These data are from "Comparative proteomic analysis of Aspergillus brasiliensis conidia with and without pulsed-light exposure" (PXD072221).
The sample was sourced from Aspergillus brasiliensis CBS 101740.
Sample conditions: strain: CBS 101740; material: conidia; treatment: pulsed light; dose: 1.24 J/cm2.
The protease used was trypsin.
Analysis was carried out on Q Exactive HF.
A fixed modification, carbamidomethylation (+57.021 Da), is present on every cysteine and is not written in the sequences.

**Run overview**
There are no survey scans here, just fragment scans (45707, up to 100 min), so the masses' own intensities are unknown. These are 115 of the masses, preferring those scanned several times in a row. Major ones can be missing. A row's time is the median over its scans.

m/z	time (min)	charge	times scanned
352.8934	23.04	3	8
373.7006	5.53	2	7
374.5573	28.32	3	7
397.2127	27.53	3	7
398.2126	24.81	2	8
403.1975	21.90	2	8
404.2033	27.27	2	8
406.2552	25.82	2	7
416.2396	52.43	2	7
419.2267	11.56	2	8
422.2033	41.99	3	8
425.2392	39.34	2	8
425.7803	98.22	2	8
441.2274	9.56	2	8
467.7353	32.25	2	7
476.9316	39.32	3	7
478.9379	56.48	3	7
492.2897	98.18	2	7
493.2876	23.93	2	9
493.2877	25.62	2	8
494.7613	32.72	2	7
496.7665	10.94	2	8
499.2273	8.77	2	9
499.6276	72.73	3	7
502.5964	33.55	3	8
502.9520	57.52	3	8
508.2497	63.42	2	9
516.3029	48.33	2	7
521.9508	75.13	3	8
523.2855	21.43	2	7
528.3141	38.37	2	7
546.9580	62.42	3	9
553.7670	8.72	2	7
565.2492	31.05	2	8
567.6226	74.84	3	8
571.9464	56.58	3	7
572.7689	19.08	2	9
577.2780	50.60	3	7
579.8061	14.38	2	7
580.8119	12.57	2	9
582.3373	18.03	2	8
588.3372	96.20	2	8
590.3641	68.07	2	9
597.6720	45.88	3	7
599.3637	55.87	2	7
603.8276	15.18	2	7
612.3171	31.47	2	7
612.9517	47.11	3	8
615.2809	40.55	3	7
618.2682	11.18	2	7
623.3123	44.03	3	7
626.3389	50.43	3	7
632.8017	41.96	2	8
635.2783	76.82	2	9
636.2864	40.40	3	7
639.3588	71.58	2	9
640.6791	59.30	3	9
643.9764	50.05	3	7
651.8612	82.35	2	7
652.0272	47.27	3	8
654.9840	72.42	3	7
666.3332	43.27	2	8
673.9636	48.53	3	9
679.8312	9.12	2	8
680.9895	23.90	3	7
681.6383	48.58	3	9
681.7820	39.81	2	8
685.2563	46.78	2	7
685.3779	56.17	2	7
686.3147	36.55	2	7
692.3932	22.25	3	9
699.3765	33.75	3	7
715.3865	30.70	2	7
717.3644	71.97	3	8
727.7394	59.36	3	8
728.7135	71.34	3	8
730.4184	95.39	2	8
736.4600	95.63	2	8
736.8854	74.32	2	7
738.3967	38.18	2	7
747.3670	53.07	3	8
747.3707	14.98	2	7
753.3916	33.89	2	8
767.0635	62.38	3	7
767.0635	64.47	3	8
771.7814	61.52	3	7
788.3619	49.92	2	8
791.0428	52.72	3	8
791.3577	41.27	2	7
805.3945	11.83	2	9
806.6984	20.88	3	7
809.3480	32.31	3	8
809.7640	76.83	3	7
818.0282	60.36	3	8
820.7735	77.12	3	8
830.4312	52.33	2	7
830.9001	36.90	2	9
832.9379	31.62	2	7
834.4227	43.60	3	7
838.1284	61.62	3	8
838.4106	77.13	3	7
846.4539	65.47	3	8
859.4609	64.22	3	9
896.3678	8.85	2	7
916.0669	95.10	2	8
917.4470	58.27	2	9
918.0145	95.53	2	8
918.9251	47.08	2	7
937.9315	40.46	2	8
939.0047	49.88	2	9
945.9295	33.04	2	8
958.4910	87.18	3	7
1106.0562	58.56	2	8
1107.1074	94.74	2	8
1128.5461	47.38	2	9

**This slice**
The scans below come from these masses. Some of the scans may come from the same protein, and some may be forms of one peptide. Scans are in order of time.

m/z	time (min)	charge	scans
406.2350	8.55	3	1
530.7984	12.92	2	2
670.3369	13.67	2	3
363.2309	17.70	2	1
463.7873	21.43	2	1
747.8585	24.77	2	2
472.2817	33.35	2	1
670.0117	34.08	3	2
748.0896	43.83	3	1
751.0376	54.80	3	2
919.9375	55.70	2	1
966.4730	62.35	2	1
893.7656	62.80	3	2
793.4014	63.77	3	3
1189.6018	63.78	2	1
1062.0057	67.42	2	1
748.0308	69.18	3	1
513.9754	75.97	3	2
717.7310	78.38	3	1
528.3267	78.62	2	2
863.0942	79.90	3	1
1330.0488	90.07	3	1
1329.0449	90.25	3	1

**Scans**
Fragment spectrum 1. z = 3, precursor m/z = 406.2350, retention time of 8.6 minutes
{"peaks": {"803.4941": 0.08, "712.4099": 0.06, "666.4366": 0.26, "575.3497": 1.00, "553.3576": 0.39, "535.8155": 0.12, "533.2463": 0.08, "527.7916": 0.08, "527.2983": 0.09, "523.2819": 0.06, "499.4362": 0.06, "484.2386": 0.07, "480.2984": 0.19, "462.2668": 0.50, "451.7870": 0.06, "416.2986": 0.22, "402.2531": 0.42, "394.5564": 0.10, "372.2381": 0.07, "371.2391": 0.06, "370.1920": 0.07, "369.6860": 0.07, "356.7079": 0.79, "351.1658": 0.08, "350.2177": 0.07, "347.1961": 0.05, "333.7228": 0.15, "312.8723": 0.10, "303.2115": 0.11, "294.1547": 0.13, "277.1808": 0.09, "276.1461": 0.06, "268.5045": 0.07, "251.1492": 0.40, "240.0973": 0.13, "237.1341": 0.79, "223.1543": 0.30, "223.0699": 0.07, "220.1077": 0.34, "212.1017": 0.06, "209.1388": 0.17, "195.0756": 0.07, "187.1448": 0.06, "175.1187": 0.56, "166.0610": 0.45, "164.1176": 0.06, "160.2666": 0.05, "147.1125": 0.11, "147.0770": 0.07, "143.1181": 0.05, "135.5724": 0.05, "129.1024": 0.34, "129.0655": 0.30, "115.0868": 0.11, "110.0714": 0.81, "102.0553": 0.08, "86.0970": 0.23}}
Potential peptides: {"EQGVHLHLKR": "near certain"}
Fragment matches: 110.0714 (imm. H), 175.1187 (y1), 402.2531 (y6^2), 553.3576 (y4), 666.4366 (y5), 86.0970 (imm. L/I), 416.2986 (y3), 480.2984 (y8^2), 333.7228 (y5^2), 294.1547 (internal-GVH), 240.0973 (b2-H2O), 535.8155 (y9-NH3^2), 303.2115 (y2), 277.1808 (y4^2), 533.2463 (b5-H2O), 102.0553 (a1), 803.4941 (y6), 350.2177 (internal-VHL), 451.7870 (y7^2)

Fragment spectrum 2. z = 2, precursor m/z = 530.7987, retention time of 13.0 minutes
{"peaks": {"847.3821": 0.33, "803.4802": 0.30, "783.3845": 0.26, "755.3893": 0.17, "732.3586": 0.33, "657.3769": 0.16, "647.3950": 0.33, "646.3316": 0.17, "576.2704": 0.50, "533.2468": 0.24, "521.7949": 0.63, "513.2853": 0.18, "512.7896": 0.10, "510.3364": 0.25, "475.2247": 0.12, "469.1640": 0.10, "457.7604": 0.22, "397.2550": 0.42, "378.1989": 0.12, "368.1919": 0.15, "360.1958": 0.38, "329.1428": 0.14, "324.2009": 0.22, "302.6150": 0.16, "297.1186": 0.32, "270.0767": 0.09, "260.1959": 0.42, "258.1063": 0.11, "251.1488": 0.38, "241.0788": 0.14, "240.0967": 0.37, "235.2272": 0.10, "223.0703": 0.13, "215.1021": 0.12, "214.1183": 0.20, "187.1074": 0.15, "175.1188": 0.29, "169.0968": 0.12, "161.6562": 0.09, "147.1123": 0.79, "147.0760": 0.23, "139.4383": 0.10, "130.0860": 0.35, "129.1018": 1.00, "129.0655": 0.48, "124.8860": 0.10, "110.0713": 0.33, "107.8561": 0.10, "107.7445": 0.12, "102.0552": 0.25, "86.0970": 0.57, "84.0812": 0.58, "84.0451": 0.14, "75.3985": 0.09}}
Against scan 1, this peptide measures about 156.10 Da lighter. Moved by the same mass: scan 1's y2 to 147.1123 (y1 here), y3 to 260.1959 (y2 here), y4 to 397.2550 (y3 here), y5 to 510.3364 (y4 here), y6 to 647.3950 (y5 here).
Potential peptides: {"EQGVHLHLK": "near certain"}
Fragment matches: 129.1018 (y1-H2O), 147.1123 (y1), 521.7949 (precursor-H2O^2), 84.0812 (imm. K-NH3), 86.0970 (imm. L/I), 397.2550 (y3), 260.1959 (y2), 251.1488 (internal-HL), 240.0967 (b2-H2O), 130.0860 (y1-NH3), 647.3950 (y5), 110.0713 (imm. H), 297.1186 (b3-H2O), 803.4802 (y7), 783.3845 (b7-H2O), 510.3364 (y4), 102.0552 (a1), 533.2468 (b5-H2O), 324.2009 (y5^2), 457.7604 (y8-NH3^2), 646.3316 (b6-H2O), 84.0451 (imm. E-H2O), 241.0788 (b2-NH3), 258.1063 (b2)

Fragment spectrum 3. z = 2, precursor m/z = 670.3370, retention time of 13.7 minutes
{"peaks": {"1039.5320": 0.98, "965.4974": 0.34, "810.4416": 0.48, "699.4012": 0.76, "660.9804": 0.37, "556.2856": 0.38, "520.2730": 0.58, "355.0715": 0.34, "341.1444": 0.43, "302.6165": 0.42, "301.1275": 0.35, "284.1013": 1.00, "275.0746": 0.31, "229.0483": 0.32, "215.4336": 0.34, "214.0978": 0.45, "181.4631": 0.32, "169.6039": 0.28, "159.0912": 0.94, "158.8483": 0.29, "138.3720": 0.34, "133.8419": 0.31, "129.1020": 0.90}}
Potential peptides: {"WNPDQPTEKPK": "toss-up"}
Fragment matches: 284.1013 (b2-NH3), 1039.5320 (y9), 159.0912 (imm. W), 129.1020 (y1-H2O), 699.4012 (y6), 520.2730 (y9^2), 810.4416 (y7-NH3), 341.1444 (internal-PDQ), 301.1275 (b2)

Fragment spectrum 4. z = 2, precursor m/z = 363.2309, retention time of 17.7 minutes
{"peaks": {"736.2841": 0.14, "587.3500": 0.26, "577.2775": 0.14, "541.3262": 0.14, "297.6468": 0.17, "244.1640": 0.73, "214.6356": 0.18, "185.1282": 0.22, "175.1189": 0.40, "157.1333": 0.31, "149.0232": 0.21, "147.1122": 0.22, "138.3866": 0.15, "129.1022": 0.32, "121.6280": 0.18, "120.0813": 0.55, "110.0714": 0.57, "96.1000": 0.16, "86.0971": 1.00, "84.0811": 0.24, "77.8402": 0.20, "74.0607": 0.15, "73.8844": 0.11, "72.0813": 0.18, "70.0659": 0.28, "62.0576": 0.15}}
Potential peptides: {"LATPVPK": "toss-up"}
Fragment matches: 86.0971 (imm. L/I), 244.1640 (y2), 129.1022 (y1-H2O), 157.1333 (a2), 70.0659 (imm. P), 84.0811 (imm. K-NH3), 147.1122 (y1), 185.1282 (b2), 72.0813 (imm. V), 74.0607 (imm. T), 541.3262 (y5)

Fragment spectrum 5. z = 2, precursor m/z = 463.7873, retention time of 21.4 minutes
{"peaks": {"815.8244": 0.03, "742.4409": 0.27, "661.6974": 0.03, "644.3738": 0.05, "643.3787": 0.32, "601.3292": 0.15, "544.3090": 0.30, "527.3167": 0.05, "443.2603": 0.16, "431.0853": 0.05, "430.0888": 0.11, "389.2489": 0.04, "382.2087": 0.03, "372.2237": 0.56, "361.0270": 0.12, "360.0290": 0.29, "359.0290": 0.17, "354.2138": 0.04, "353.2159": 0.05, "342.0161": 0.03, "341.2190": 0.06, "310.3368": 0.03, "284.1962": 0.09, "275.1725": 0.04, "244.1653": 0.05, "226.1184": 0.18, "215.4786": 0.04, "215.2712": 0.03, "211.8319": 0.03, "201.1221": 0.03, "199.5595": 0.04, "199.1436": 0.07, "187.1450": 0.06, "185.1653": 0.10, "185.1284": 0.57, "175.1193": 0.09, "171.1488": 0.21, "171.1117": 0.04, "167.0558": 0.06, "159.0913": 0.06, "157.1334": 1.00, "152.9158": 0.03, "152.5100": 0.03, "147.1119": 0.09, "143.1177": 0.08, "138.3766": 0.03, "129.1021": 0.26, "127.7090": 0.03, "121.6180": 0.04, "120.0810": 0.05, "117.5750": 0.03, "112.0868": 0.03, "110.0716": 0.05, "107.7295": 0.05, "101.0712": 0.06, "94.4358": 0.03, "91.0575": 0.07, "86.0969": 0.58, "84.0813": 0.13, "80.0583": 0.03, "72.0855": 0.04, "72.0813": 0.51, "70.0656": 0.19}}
Potential peptides: {"AIVVTAPQK": "near certain"}
Fragment matches: 157.1334 (a2), 86.0969 (imm. L/I), 185.1284 (b2), 372.2237 (y3), 72.0813 (imm. V), 643.3787 (y6), 544.3090 (y5), 742.4409 (y7), 129.1021 (y1-H2O), 171.1488 (internal-VV-CO), 70.0656 (imm. P), 226.1184 (internal-PQ), 443.2603 (y4), 84.0813 (imm. K-NH3), 284.1962 (b3), 147.1119 (y1), 199.1436 (internal-VV), 101.0712 (imm. Q), 354.2138 (y3-H2O), 275.1725 (y2), 201.1221 (internal-VT)

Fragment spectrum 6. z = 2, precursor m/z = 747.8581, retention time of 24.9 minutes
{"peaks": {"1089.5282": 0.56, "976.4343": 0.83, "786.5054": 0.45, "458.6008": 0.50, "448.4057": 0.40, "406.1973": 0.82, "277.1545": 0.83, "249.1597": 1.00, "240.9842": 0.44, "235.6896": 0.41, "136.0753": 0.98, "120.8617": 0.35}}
Potential peptides: {"IYEINEQGQSEGK": "very likely"}
Fragment matches: 249.1597 (a2), 136.0753 (imm. Y), 277.1545 (b2), 976.4343 (y9), 406.1973 (b3), 1089.5282 (y10)

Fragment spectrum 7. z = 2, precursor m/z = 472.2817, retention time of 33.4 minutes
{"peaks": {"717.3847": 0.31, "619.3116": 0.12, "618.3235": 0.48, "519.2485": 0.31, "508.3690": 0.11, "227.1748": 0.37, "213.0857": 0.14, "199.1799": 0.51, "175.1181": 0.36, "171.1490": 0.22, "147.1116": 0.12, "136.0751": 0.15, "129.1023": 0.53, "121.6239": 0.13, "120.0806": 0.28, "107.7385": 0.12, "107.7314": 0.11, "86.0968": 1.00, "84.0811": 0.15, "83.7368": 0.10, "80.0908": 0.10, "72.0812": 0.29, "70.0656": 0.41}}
Potential peptides: {"LLVVGTADR": "very likely"}
Fragment matches: 86.0968 (imm. L/I), 199.1799 (a2), 618.3235 (y6), 227.1748 (b2), 175.1181 (y1), 519.2485 (y5), 717.3847 (y7), 72.0812 (imm. V)

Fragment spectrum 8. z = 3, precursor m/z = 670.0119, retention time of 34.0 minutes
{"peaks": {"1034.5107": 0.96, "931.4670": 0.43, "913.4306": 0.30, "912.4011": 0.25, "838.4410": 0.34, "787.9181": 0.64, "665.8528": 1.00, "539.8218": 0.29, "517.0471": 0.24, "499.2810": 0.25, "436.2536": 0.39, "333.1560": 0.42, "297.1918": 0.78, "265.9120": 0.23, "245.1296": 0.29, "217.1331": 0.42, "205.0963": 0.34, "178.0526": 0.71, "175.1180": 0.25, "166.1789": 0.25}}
Potential peptides: {"FGQTPFPAKPEDKEFAAK": "very likely"}
Fragment matches: 665.8528 (y12^2), 1034.5107 (y9), 297.1918 (internal-PAK), 787.9181 (y14^2), 931.4670 (b17^2), 333.1560 (b3), 217.1331 (internal-PF-CO), 436.2536 (y4), 205.0963 (b2), 838.4410 (y15^2), 245.1296 (internal-PF)

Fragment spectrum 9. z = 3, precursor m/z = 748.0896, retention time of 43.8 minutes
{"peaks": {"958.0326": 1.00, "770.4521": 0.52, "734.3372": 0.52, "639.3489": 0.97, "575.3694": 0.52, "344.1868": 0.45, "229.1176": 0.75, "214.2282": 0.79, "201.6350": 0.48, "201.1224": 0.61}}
Potential peptides: {"DLVPILAKDPHKQEEIIQR": "toss-up"}
Fragment matches: 958.0326 (y16^2), 639.3489 (y10^2), 229.1176 (b2), 201.1224 (a2)

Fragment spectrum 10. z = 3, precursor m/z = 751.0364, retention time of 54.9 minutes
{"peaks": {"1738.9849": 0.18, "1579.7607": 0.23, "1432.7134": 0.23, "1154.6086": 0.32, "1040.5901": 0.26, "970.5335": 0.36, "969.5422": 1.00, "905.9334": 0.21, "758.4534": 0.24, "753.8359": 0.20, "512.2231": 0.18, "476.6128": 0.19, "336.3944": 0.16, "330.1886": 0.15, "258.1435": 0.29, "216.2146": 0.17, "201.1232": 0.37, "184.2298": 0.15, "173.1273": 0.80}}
Potential peptides: {"SLGADEVFDYNAPNAAAEIRK": "very likely"}
Fragment matches: 969.5422 (y9), 173.1273 (a2), 201.1232 (b2), 1154.6086 (y11), 258.1435 (b3), 1040.5901 (y10), 758.4534 (y7), 1432.7134 (y13), 1579.7607 (y14)

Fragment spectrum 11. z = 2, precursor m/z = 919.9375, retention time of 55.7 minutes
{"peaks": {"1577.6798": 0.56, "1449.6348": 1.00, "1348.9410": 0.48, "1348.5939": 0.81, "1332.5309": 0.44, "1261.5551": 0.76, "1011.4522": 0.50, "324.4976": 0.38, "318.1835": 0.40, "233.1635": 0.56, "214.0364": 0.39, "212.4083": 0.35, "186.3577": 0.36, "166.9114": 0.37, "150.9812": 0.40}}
Potential peptides: {"LFGATSSYDENIYTTR as its M+1 isotope": "very likely"}
Fragment matches: 1449.6348 (y12), 1348.5939 (y11), 1261.5551 (y10), 233.1635 (a2), 1577.6798 (y14), 1011.4522 (y8), 318.1835 (b3)

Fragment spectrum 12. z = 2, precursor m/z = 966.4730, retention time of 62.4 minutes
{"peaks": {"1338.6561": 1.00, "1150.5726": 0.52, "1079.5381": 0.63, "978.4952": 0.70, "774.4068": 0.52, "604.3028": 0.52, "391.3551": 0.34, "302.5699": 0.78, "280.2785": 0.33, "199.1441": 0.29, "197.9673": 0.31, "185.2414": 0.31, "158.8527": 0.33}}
Potential peptides: {"VVSCFSTATGFAVGSVEGR as its M+1 isotope": "very likely"}
Fragment matches: 1338.6561 (y14), 978.4952 (y10), 1079.5381 (y11), 774.4068 (y8), 1150.5726 (y12), 604.3028 (y6), 199.1441 (b2)

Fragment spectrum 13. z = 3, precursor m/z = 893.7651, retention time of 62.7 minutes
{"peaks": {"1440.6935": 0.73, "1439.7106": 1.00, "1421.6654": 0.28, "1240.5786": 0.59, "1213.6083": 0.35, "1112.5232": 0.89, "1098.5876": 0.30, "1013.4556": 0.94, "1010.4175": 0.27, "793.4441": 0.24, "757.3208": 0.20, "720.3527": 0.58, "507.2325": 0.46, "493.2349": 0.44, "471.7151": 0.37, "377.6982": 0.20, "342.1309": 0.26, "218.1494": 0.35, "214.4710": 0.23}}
Potential peptides: {"VCGFVHGANAVQPEDGTFAEYIVAK": "very likely"}
Fragment matches: 1439.7106 (y13), 1013.4556 (b10), 1112.5232 (b11), 1240.5786 (b12), 720.3527 (y13^2), 507.2325 (b10^2), 471.7151 (b9^2), 218.1494 (y2), 1213.6083 (y11), 1098.5876 (y10), 342.1309 (internal-PED), 793.4441 (y7)

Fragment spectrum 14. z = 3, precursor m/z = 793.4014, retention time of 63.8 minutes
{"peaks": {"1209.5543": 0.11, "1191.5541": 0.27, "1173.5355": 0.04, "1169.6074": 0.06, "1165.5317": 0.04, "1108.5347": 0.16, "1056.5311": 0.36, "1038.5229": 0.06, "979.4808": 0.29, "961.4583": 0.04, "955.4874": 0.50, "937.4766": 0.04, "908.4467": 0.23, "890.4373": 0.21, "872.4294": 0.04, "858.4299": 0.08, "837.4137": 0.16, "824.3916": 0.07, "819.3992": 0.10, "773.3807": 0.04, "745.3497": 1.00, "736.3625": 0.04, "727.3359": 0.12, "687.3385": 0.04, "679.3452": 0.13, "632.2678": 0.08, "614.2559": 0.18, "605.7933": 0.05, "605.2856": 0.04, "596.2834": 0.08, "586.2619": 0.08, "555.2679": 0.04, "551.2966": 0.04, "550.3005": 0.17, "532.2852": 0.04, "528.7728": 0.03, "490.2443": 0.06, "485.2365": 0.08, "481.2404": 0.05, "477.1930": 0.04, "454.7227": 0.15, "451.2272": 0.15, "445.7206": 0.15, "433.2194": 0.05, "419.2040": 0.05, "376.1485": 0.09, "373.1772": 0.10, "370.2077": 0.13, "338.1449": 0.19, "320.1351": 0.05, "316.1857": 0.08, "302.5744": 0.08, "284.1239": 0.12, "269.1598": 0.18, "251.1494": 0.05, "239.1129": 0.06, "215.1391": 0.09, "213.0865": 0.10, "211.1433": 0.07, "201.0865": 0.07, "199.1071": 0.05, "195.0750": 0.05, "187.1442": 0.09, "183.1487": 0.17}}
Potential peptides: {"EAHLVEGTAAETITPIPYDTHI": "near certain"}
Fragment matches: 745.3497 (y6), 955.4874 (y8), 1056.5311 (y9), 979.4808 (b10), 1191.5541 (b12-H2O), 908.4467 (b9), 890.4373 (b9-H2O), 338.1449 (b3), 614.2559 (internal-PYDTH), 269.1598 (y2), 550.3005 (b5), 183.1487 (internal-PI-CO), 837.4137 (b8), 1108.5347 (b11), 451.2272 (b4), 454.7227 (b9^2), 445.7206 (b9-H2O^2), 679.3452 (b6), 370.2077 (y3), 727.3359 (y6-H2O), 1209.5543 (b12), 373.1772 (y6^2), 819.3992 (b8-H2O), 215.1391 (internal-TI), 187.1442 (internal-TI-CO), 376.1485 (internal-PYD), 596.2834 (b12-H2O^2), 316.1857 (internal-TIT), 485.2365 (y4), 858.4299 (y7), 201.0865 (b2), 211.1433 (internal-PI), 490.2443 (b10^2), 239.1129 (internal-TH), 1169.6074 (y10), 1038.5229 (y9-H2O), 481.2404 (b10-H2O^2), 251.1494 (y2-H2O), 433.2194 (b4-H2O), 320.1351 (b3-H2O), 419.2040 (b8^2), 199.1071 (internal-TP), 736.3625 (b7), 961.4583 (b10-H2O), 937.4766 (y8-H2O), 605.2856 (b12^2), 477.1930 (internal-PYDT), 532.2852 (b5-H2O), 528.7728 (y9^2)

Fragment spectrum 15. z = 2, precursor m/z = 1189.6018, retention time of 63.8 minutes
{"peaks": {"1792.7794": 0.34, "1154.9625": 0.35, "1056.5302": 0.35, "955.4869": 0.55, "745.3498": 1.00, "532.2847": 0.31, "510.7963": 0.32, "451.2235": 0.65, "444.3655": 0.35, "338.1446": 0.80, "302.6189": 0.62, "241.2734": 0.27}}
Same neutral mass as scan 14, at another charge and at about the same time. Recurring here: that scan's b3, b4, y6, y8 and y9.
Potential peptides: {"EAHLVEGTAAETITPIPYDTHI": "toss-up"}
Fragment matches: 745.3498 (y6), 338.1446 (b3), 451.2235 (b4), 955.4869 (y8), 1056.5302 (y9), 532.2847 (b5-H2O)

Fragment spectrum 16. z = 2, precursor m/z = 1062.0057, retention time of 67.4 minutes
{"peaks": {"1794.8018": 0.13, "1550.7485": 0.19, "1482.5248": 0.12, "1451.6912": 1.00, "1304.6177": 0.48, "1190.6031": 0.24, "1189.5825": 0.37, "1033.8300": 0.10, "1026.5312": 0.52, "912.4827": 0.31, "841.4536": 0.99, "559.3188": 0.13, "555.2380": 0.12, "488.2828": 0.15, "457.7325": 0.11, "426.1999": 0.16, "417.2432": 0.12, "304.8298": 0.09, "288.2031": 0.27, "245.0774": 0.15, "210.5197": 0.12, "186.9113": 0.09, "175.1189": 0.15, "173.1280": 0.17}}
Compared with scan 10, this peptide measures about 128.09 Da lighter. Shifted by that mass: that scan's y9 to 841.4536 (y8 here), y10 to 912.4827 (y9 here), y11 to 1026.5312 (y10 here), y13 to 1304.6177 (y12 here), y14 to 1451.6912 (y13 here).
Potential peptides: {"SLGADEVFDYNAPNAAAEIR": "near certain"}
Fragment matches: 1451.6912 (y13), 841.4536 (y8), 1026.5312 (y10), 1304.6177 (y12), 1189.5825 (y11), 912.4827 (y9), 288.2031 (y2), 1550.7485 (y14), 173.1280 (a2), 426.1999 (b5-H2O), 488.2828 (y4), 175.1189 (y1), 245.0774 (internal-DE), 1794.8018 (y16), 559.3188 (y5), 417.2432 (y3), 555.2380 (b6-H2O)

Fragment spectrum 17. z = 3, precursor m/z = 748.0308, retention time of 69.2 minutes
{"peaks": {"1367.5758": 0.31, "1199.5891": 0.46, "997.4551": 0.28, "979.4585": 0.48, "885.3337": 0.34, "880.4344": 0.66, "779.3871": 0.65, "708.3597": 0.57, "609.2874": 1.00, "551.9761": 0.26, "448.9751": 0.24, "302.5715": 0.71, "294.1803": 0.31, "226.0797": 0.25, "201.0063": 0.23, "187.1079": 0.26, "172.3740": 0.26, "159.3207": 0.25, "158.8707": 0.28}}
Potential peptides: {"ENVNDRWTLAYTAVGEEFK": "very likely"}
Fragment matches: 609.2874 (y5), 880.4344 (y8), 779.3871 (y7), 708.3597 (y6), 1199.5891 (b10), 294.1803 (y2), 997.4551 (b8-H2O), 226.0797 (b2-H2O)

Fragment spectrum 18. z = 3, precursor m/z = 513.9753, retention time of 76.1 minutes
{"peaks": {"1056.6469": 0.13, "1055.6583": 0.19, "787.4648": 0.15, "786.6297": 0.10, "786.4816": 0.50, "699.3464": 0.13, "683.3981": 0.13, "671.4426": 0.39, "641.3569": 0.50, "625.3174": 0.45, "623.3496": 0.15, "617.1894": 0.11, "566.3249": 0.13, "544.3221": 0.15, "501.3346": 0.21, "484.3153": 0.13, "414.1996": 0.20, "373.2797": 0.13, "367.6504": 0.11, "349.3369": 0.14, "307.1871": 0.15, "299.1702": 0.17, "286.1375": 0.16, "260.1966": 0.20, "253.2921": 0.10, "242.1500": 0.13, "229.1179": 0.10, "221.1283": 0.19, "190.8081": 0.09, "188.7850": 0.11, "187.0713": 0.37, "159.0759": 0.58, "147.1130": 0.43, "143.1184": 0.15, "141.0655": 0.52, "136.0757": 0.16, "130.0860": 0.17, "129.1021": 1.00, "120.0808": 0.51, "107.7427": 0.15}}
Potential peptides: {"GEGLKGVLDGLQLLK": "near certain"}
Fragment matches: 129.1021 (y1-H2O), 159.0759 (a2), 786.4816 (y7), 641.3569 (b7), 147.1130 (y1), 671.4426 (y6), 187.0713 (b2), 501.3346 (y4), 260.1966 (y2), 414.1996 (internal-DGLQ), 1055.6583 (y10), 299.1702 (internal-GLQ), 130.0860 (y1-NH3), 286.1375 (internal-LDG), 623.3496 (b7-H2O), 242.1500 (internal-LQ), 484.3153 (y4-NH3), 373.2797 (y3), 229.1179 (internal-LD)

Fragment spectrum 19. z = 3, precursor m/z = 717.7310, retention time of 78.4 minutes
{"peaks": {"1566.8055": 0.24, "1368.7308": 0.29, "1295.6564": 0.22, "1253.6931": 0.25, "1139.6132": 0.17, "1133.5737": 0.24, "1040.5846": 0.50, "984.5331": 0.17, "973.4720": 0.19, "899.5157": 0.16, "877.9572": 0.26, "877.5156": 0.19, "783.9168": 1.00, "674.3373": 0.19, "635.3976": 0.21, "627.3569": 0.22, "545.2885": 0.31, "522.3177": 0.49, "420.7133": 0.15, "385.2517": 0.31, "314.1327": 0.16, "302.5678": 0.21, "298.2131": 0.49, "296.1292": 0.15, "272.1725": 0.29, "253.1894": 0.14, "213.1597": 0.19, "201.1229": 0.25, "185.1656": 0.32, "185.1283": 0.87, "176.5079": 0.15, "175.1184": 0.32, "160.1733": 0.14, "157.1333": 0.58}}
Potential peptides: {"AILVTSPTDGGVYELIHLPR": "near certain"}
Fragment matches: 783.9168 (y14^2), 185.1283 (b2), 157.1333 (a2), 1040.5846 (y8), 522.3177 (y4), 298.2131 (b3), 175.1184 (y1), 185.1656 (internal-LV-CO), 385.2517 (y3), 272.1725 (y2), 1368.7308 (y12), 877.9572 (y16^2), 201.1229 (internal-VT), 1253.6931 (y11), 1566.8055 (y14), 627.3569 (y11^2), 635.3976 (y5), 877.5156 (y7), 213.1597 (internal-LV), 314.1327 (internal-PTD)

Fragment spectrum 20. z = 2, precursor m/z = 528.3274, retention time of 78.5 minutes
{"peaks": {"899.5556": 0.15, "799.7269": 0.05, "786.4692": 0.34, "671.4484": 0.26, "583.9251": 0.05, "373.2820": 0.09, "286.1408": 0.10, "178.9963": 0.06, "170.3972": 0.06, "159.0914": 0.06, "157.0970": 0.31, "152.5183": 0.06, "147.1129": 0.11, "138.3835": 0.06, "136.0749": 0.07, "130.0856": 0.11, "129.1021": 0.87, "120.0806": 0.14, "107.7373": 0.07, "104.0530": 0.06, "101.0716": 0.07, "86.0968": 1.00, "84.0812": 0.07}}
Against scan 18, this peptide measures about 484.26 Da lighter. Recurring here: that scan's y1, y3, y6 and y7. Moved by the same mass: scan 18's b7 to 157.0970 (b2 here).
Potential peptides: {"GVLDGLQLLK": "near certain"}
Fragment matches: 86.0968 (imm. L/I), 129.1021 (a2), 786.4692 (y7), 157.0970 (b2), 671.4484 (y6), 899.5556 (y8), 147.1129 (y1), 130.0856 (y1-NH3), 286.1408 (internal-LDG), 373.2820 (y3), 101.0716 (imm. Q), 84.0812 (imm. K-NH3)

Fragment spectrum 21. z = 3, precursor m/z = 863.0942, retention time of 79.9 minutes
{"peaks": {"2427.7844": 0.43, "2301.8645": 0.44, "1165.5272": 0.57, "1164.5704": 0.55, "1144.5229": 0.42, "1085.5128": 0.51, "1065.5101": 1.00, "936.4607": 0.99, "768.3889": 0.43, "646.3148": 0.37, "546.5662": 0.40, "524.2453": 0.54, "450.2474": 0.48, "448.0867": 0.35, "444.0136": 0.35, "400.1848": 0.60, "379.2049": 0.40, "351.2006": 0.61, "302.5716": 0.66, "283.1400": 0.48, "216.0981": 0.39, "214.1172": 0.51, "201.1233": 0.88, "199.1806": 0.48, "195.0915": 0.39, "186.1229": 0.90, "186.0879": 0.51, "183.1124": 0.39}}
Potential peptides: {"TTSGAPGPVPANATSNVEAEVLDSFR": "toss-up"}
Fragment matches: 1065.5101 (y9), 936.4607 (b11), 351.2006 (internal-PGPV), 400.1848 (b5-H2O), 1164.5704 (y10), 524.2453 (y4), 1085.5128 (y21^2), 768.3889 (b9)

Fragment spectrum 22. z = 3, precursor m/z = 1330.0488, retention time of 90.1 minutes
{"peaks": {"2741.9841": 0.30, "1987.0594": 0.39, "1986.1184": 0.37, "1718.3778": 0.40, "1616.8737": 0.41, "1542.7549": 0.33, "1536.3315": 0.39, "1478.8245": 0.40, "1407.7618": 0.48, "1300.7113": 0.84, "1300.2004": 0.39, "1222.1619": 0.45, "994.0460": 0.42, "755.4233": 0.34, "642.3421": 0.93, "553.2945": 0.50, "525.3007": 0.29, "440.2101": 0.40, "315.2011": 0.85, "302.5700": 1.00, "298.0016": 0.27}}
Potential peptides: {"IPDNLSFQDAATLGVGISTVGQ(deam)ALYQSLKLELPTEPAK as its M+2 isotope": "likely", "IPDNLSFQDAATLGVGISTVGQALYQSLKLELPTEPAK as its M+3 isotope": "long shot"}
The extra dalton could be deamidation or an isotope peak.
Fragment matches (first sequence): 642.3421 (y6), 315.2011 (y3), 1300.7113 (y25^2), 553.2945 (b5), 1407.7618 (y27^2), 994.0460 (y18^2), 1616.8737 (y14), 1478.8245 (y29^2), 440.2101 (b4), 1536.3315 (y30^2), 1987.0594 (y18), 755.4233 (y7), 1542.7549 (b15), 525.3007 (a5)

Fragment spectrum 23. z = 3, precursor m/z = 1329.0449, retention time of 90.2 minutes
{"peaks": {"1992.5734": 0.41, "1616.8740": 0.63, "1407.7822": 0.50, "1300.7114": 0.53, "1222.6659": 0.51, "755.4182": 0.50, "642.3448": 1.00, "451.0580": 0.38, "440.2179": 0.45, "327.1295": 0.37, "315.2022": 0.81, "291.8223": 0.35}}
Potential peptides: {"IPDNLSFQDAATLGVGISTVGQALYQSLKLELPTEPAK": "toss-up"}
Fragment matches: 642.3448 (y6), 315.2022 (y3), 1616.8740 (y14), 755.4182 (y7), 440.2179 (b4), 327.1295 (internal-PDN)

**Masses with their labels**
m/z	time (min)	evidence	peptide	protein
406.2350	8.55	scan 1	EQGVHLHLKR	60S ribosomal protein L21 (A0A1L9UUU2)
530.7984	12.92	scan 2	EQGVHLHLK	60S ribosomal protein L21 (A0A1L9UUU2)
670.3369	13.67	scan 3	WNPDQPTEKPK (uncertain)	Succinate dehydrogenase [ubiquinone] iron-sulfur subunit, mitochondrial (A0A1L9UZM1), if the peptide is right
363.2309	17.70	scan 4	LATPVPK (only a guess)	LsmAD domain-containing protein (A0A1L9UR24), if the peptide is right
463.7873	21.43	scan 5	AIVVTAPQK	Enoyl reductase (ER) domain-containing protein (A0A1L9UES5)
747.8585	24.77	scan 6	IYEINEQGQSEGK	WD40 repeat protein poxJ (A0A1L9UQT5)
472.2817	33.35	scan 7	LLVVGTADR	WD40 repeat protein poxJ (A0A1L9UQT5)
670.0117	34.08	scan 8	FGQTPFPAKPEDKEFAAK	Enoyl reductase (ER) domain-containing protein (A0A1L9UES5)
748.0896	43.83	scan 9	DLVPILAKDPHKQEEIIQR (uncertain)	LsmAD domain-containing protein (A0A1L9UR24), if the peptide is right
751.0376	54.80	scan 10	SLGADEVFDYNAPNAAAEIRK	Enoyl reductase (ER) domain-containing protein (A0A1L9UES5)
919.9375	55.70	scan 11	LFGATSSYDENIYTTR as its M+1 isotope	LsmAD domain-containing protein (A0A1L9UR24)
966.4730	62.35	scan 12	VVSCFSTATGFAVGSVEGR as its M+1 isotope	WD40 repeat protein poxJ (A0A1L9UQT5)
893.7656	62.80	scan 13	VCGFVHGANAVQPEDGTFAEYIVAK	Enoyl reductase (ER) domain-containing protein (A0A1L9UES5)
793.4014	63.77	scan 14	EAHLVEGTAAETITPIPYDTHI	60S ribosomal protein L21 (A0A1L9UUU2)
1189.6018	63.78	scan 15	EAHLVEGTAAETITPIPYDTHI (uncertain)	60S ribosomal protein L21 (A0A1L9UUU2), if the peptide is right
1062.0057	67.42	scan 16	SLGADEVFDYNAPNAAAEIR	Enoyl reductase (ER) domain-containing protein (A0A1L9UES5)
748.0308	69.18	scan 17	ENVNDRWTLAYTAVGEEFK	Enoyl reductase (ER) domain-containing protein (A0A1L9UES5)
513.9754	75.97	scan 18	GEGLKGVLDGLQLLK	Enoyl reductase (ER) domain-containing protein (A0A1L9UES5)
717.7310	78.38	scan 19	AILVTSPTDGGVYELIHLPR	Coatomer subunit alpha (A0A1L9UK38)
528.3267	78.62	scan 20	GVLDGLQLLK	Enoyl reductase (ER) domain-containing protein (A0A1L9UES5)
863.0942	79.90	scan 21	TTSGAPGPVPANATSNVEAEVLDSFR (uncertain)	LsmAD domain-containing protein (A0A1L9UR24), if the peptide is right
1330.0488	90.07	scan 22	IPDNLSFQDAATLGVGISTVGQ(deam)ALYQSLKLELPTEPAK as its M+2 isotope (uncertain)	Enoyl reductase (ER) domain-containing protein (A0A1L9UES5)
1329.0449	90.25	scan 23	IPDNLSFQDAATLGVGISTVGQALYQSLKLELPTEPAK (uncertain)	Enoyl reductase (ER) domain-containing protein (A0A1L9UES5), if the peptide is right

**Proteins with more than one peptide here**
- Scans 1, 2 and 14: 3 peptides of 60S ribosomal protein L21 (ASPBRDRAFT_37781, A0A1L9UUU2). These scans cover residues 70-79 and 86-107 of its 107 residues. Scan 15 may belong here too.
- Scans 5, 8, 10, 13, 16, 17, 18, 20 and 22: 9 peptides of Enoyl reductase (ER) domain-containing protein (ASPBRDRAFT_45465, A0A1L9UES5). These scans cover residues 5-13, 82-106, 113-150, 195-215, 259-295 and 318-332 of its 349 residues. Scan 23 may belong here too.
- Scans 6, 7 and 12: 3 peptides of WD40 repeat protein poxJ (ASPBRDRAFT_121699, A0A1L9UQT5). These scans cover residues 60-72, 178-186 and 213-231 of its 361 residues.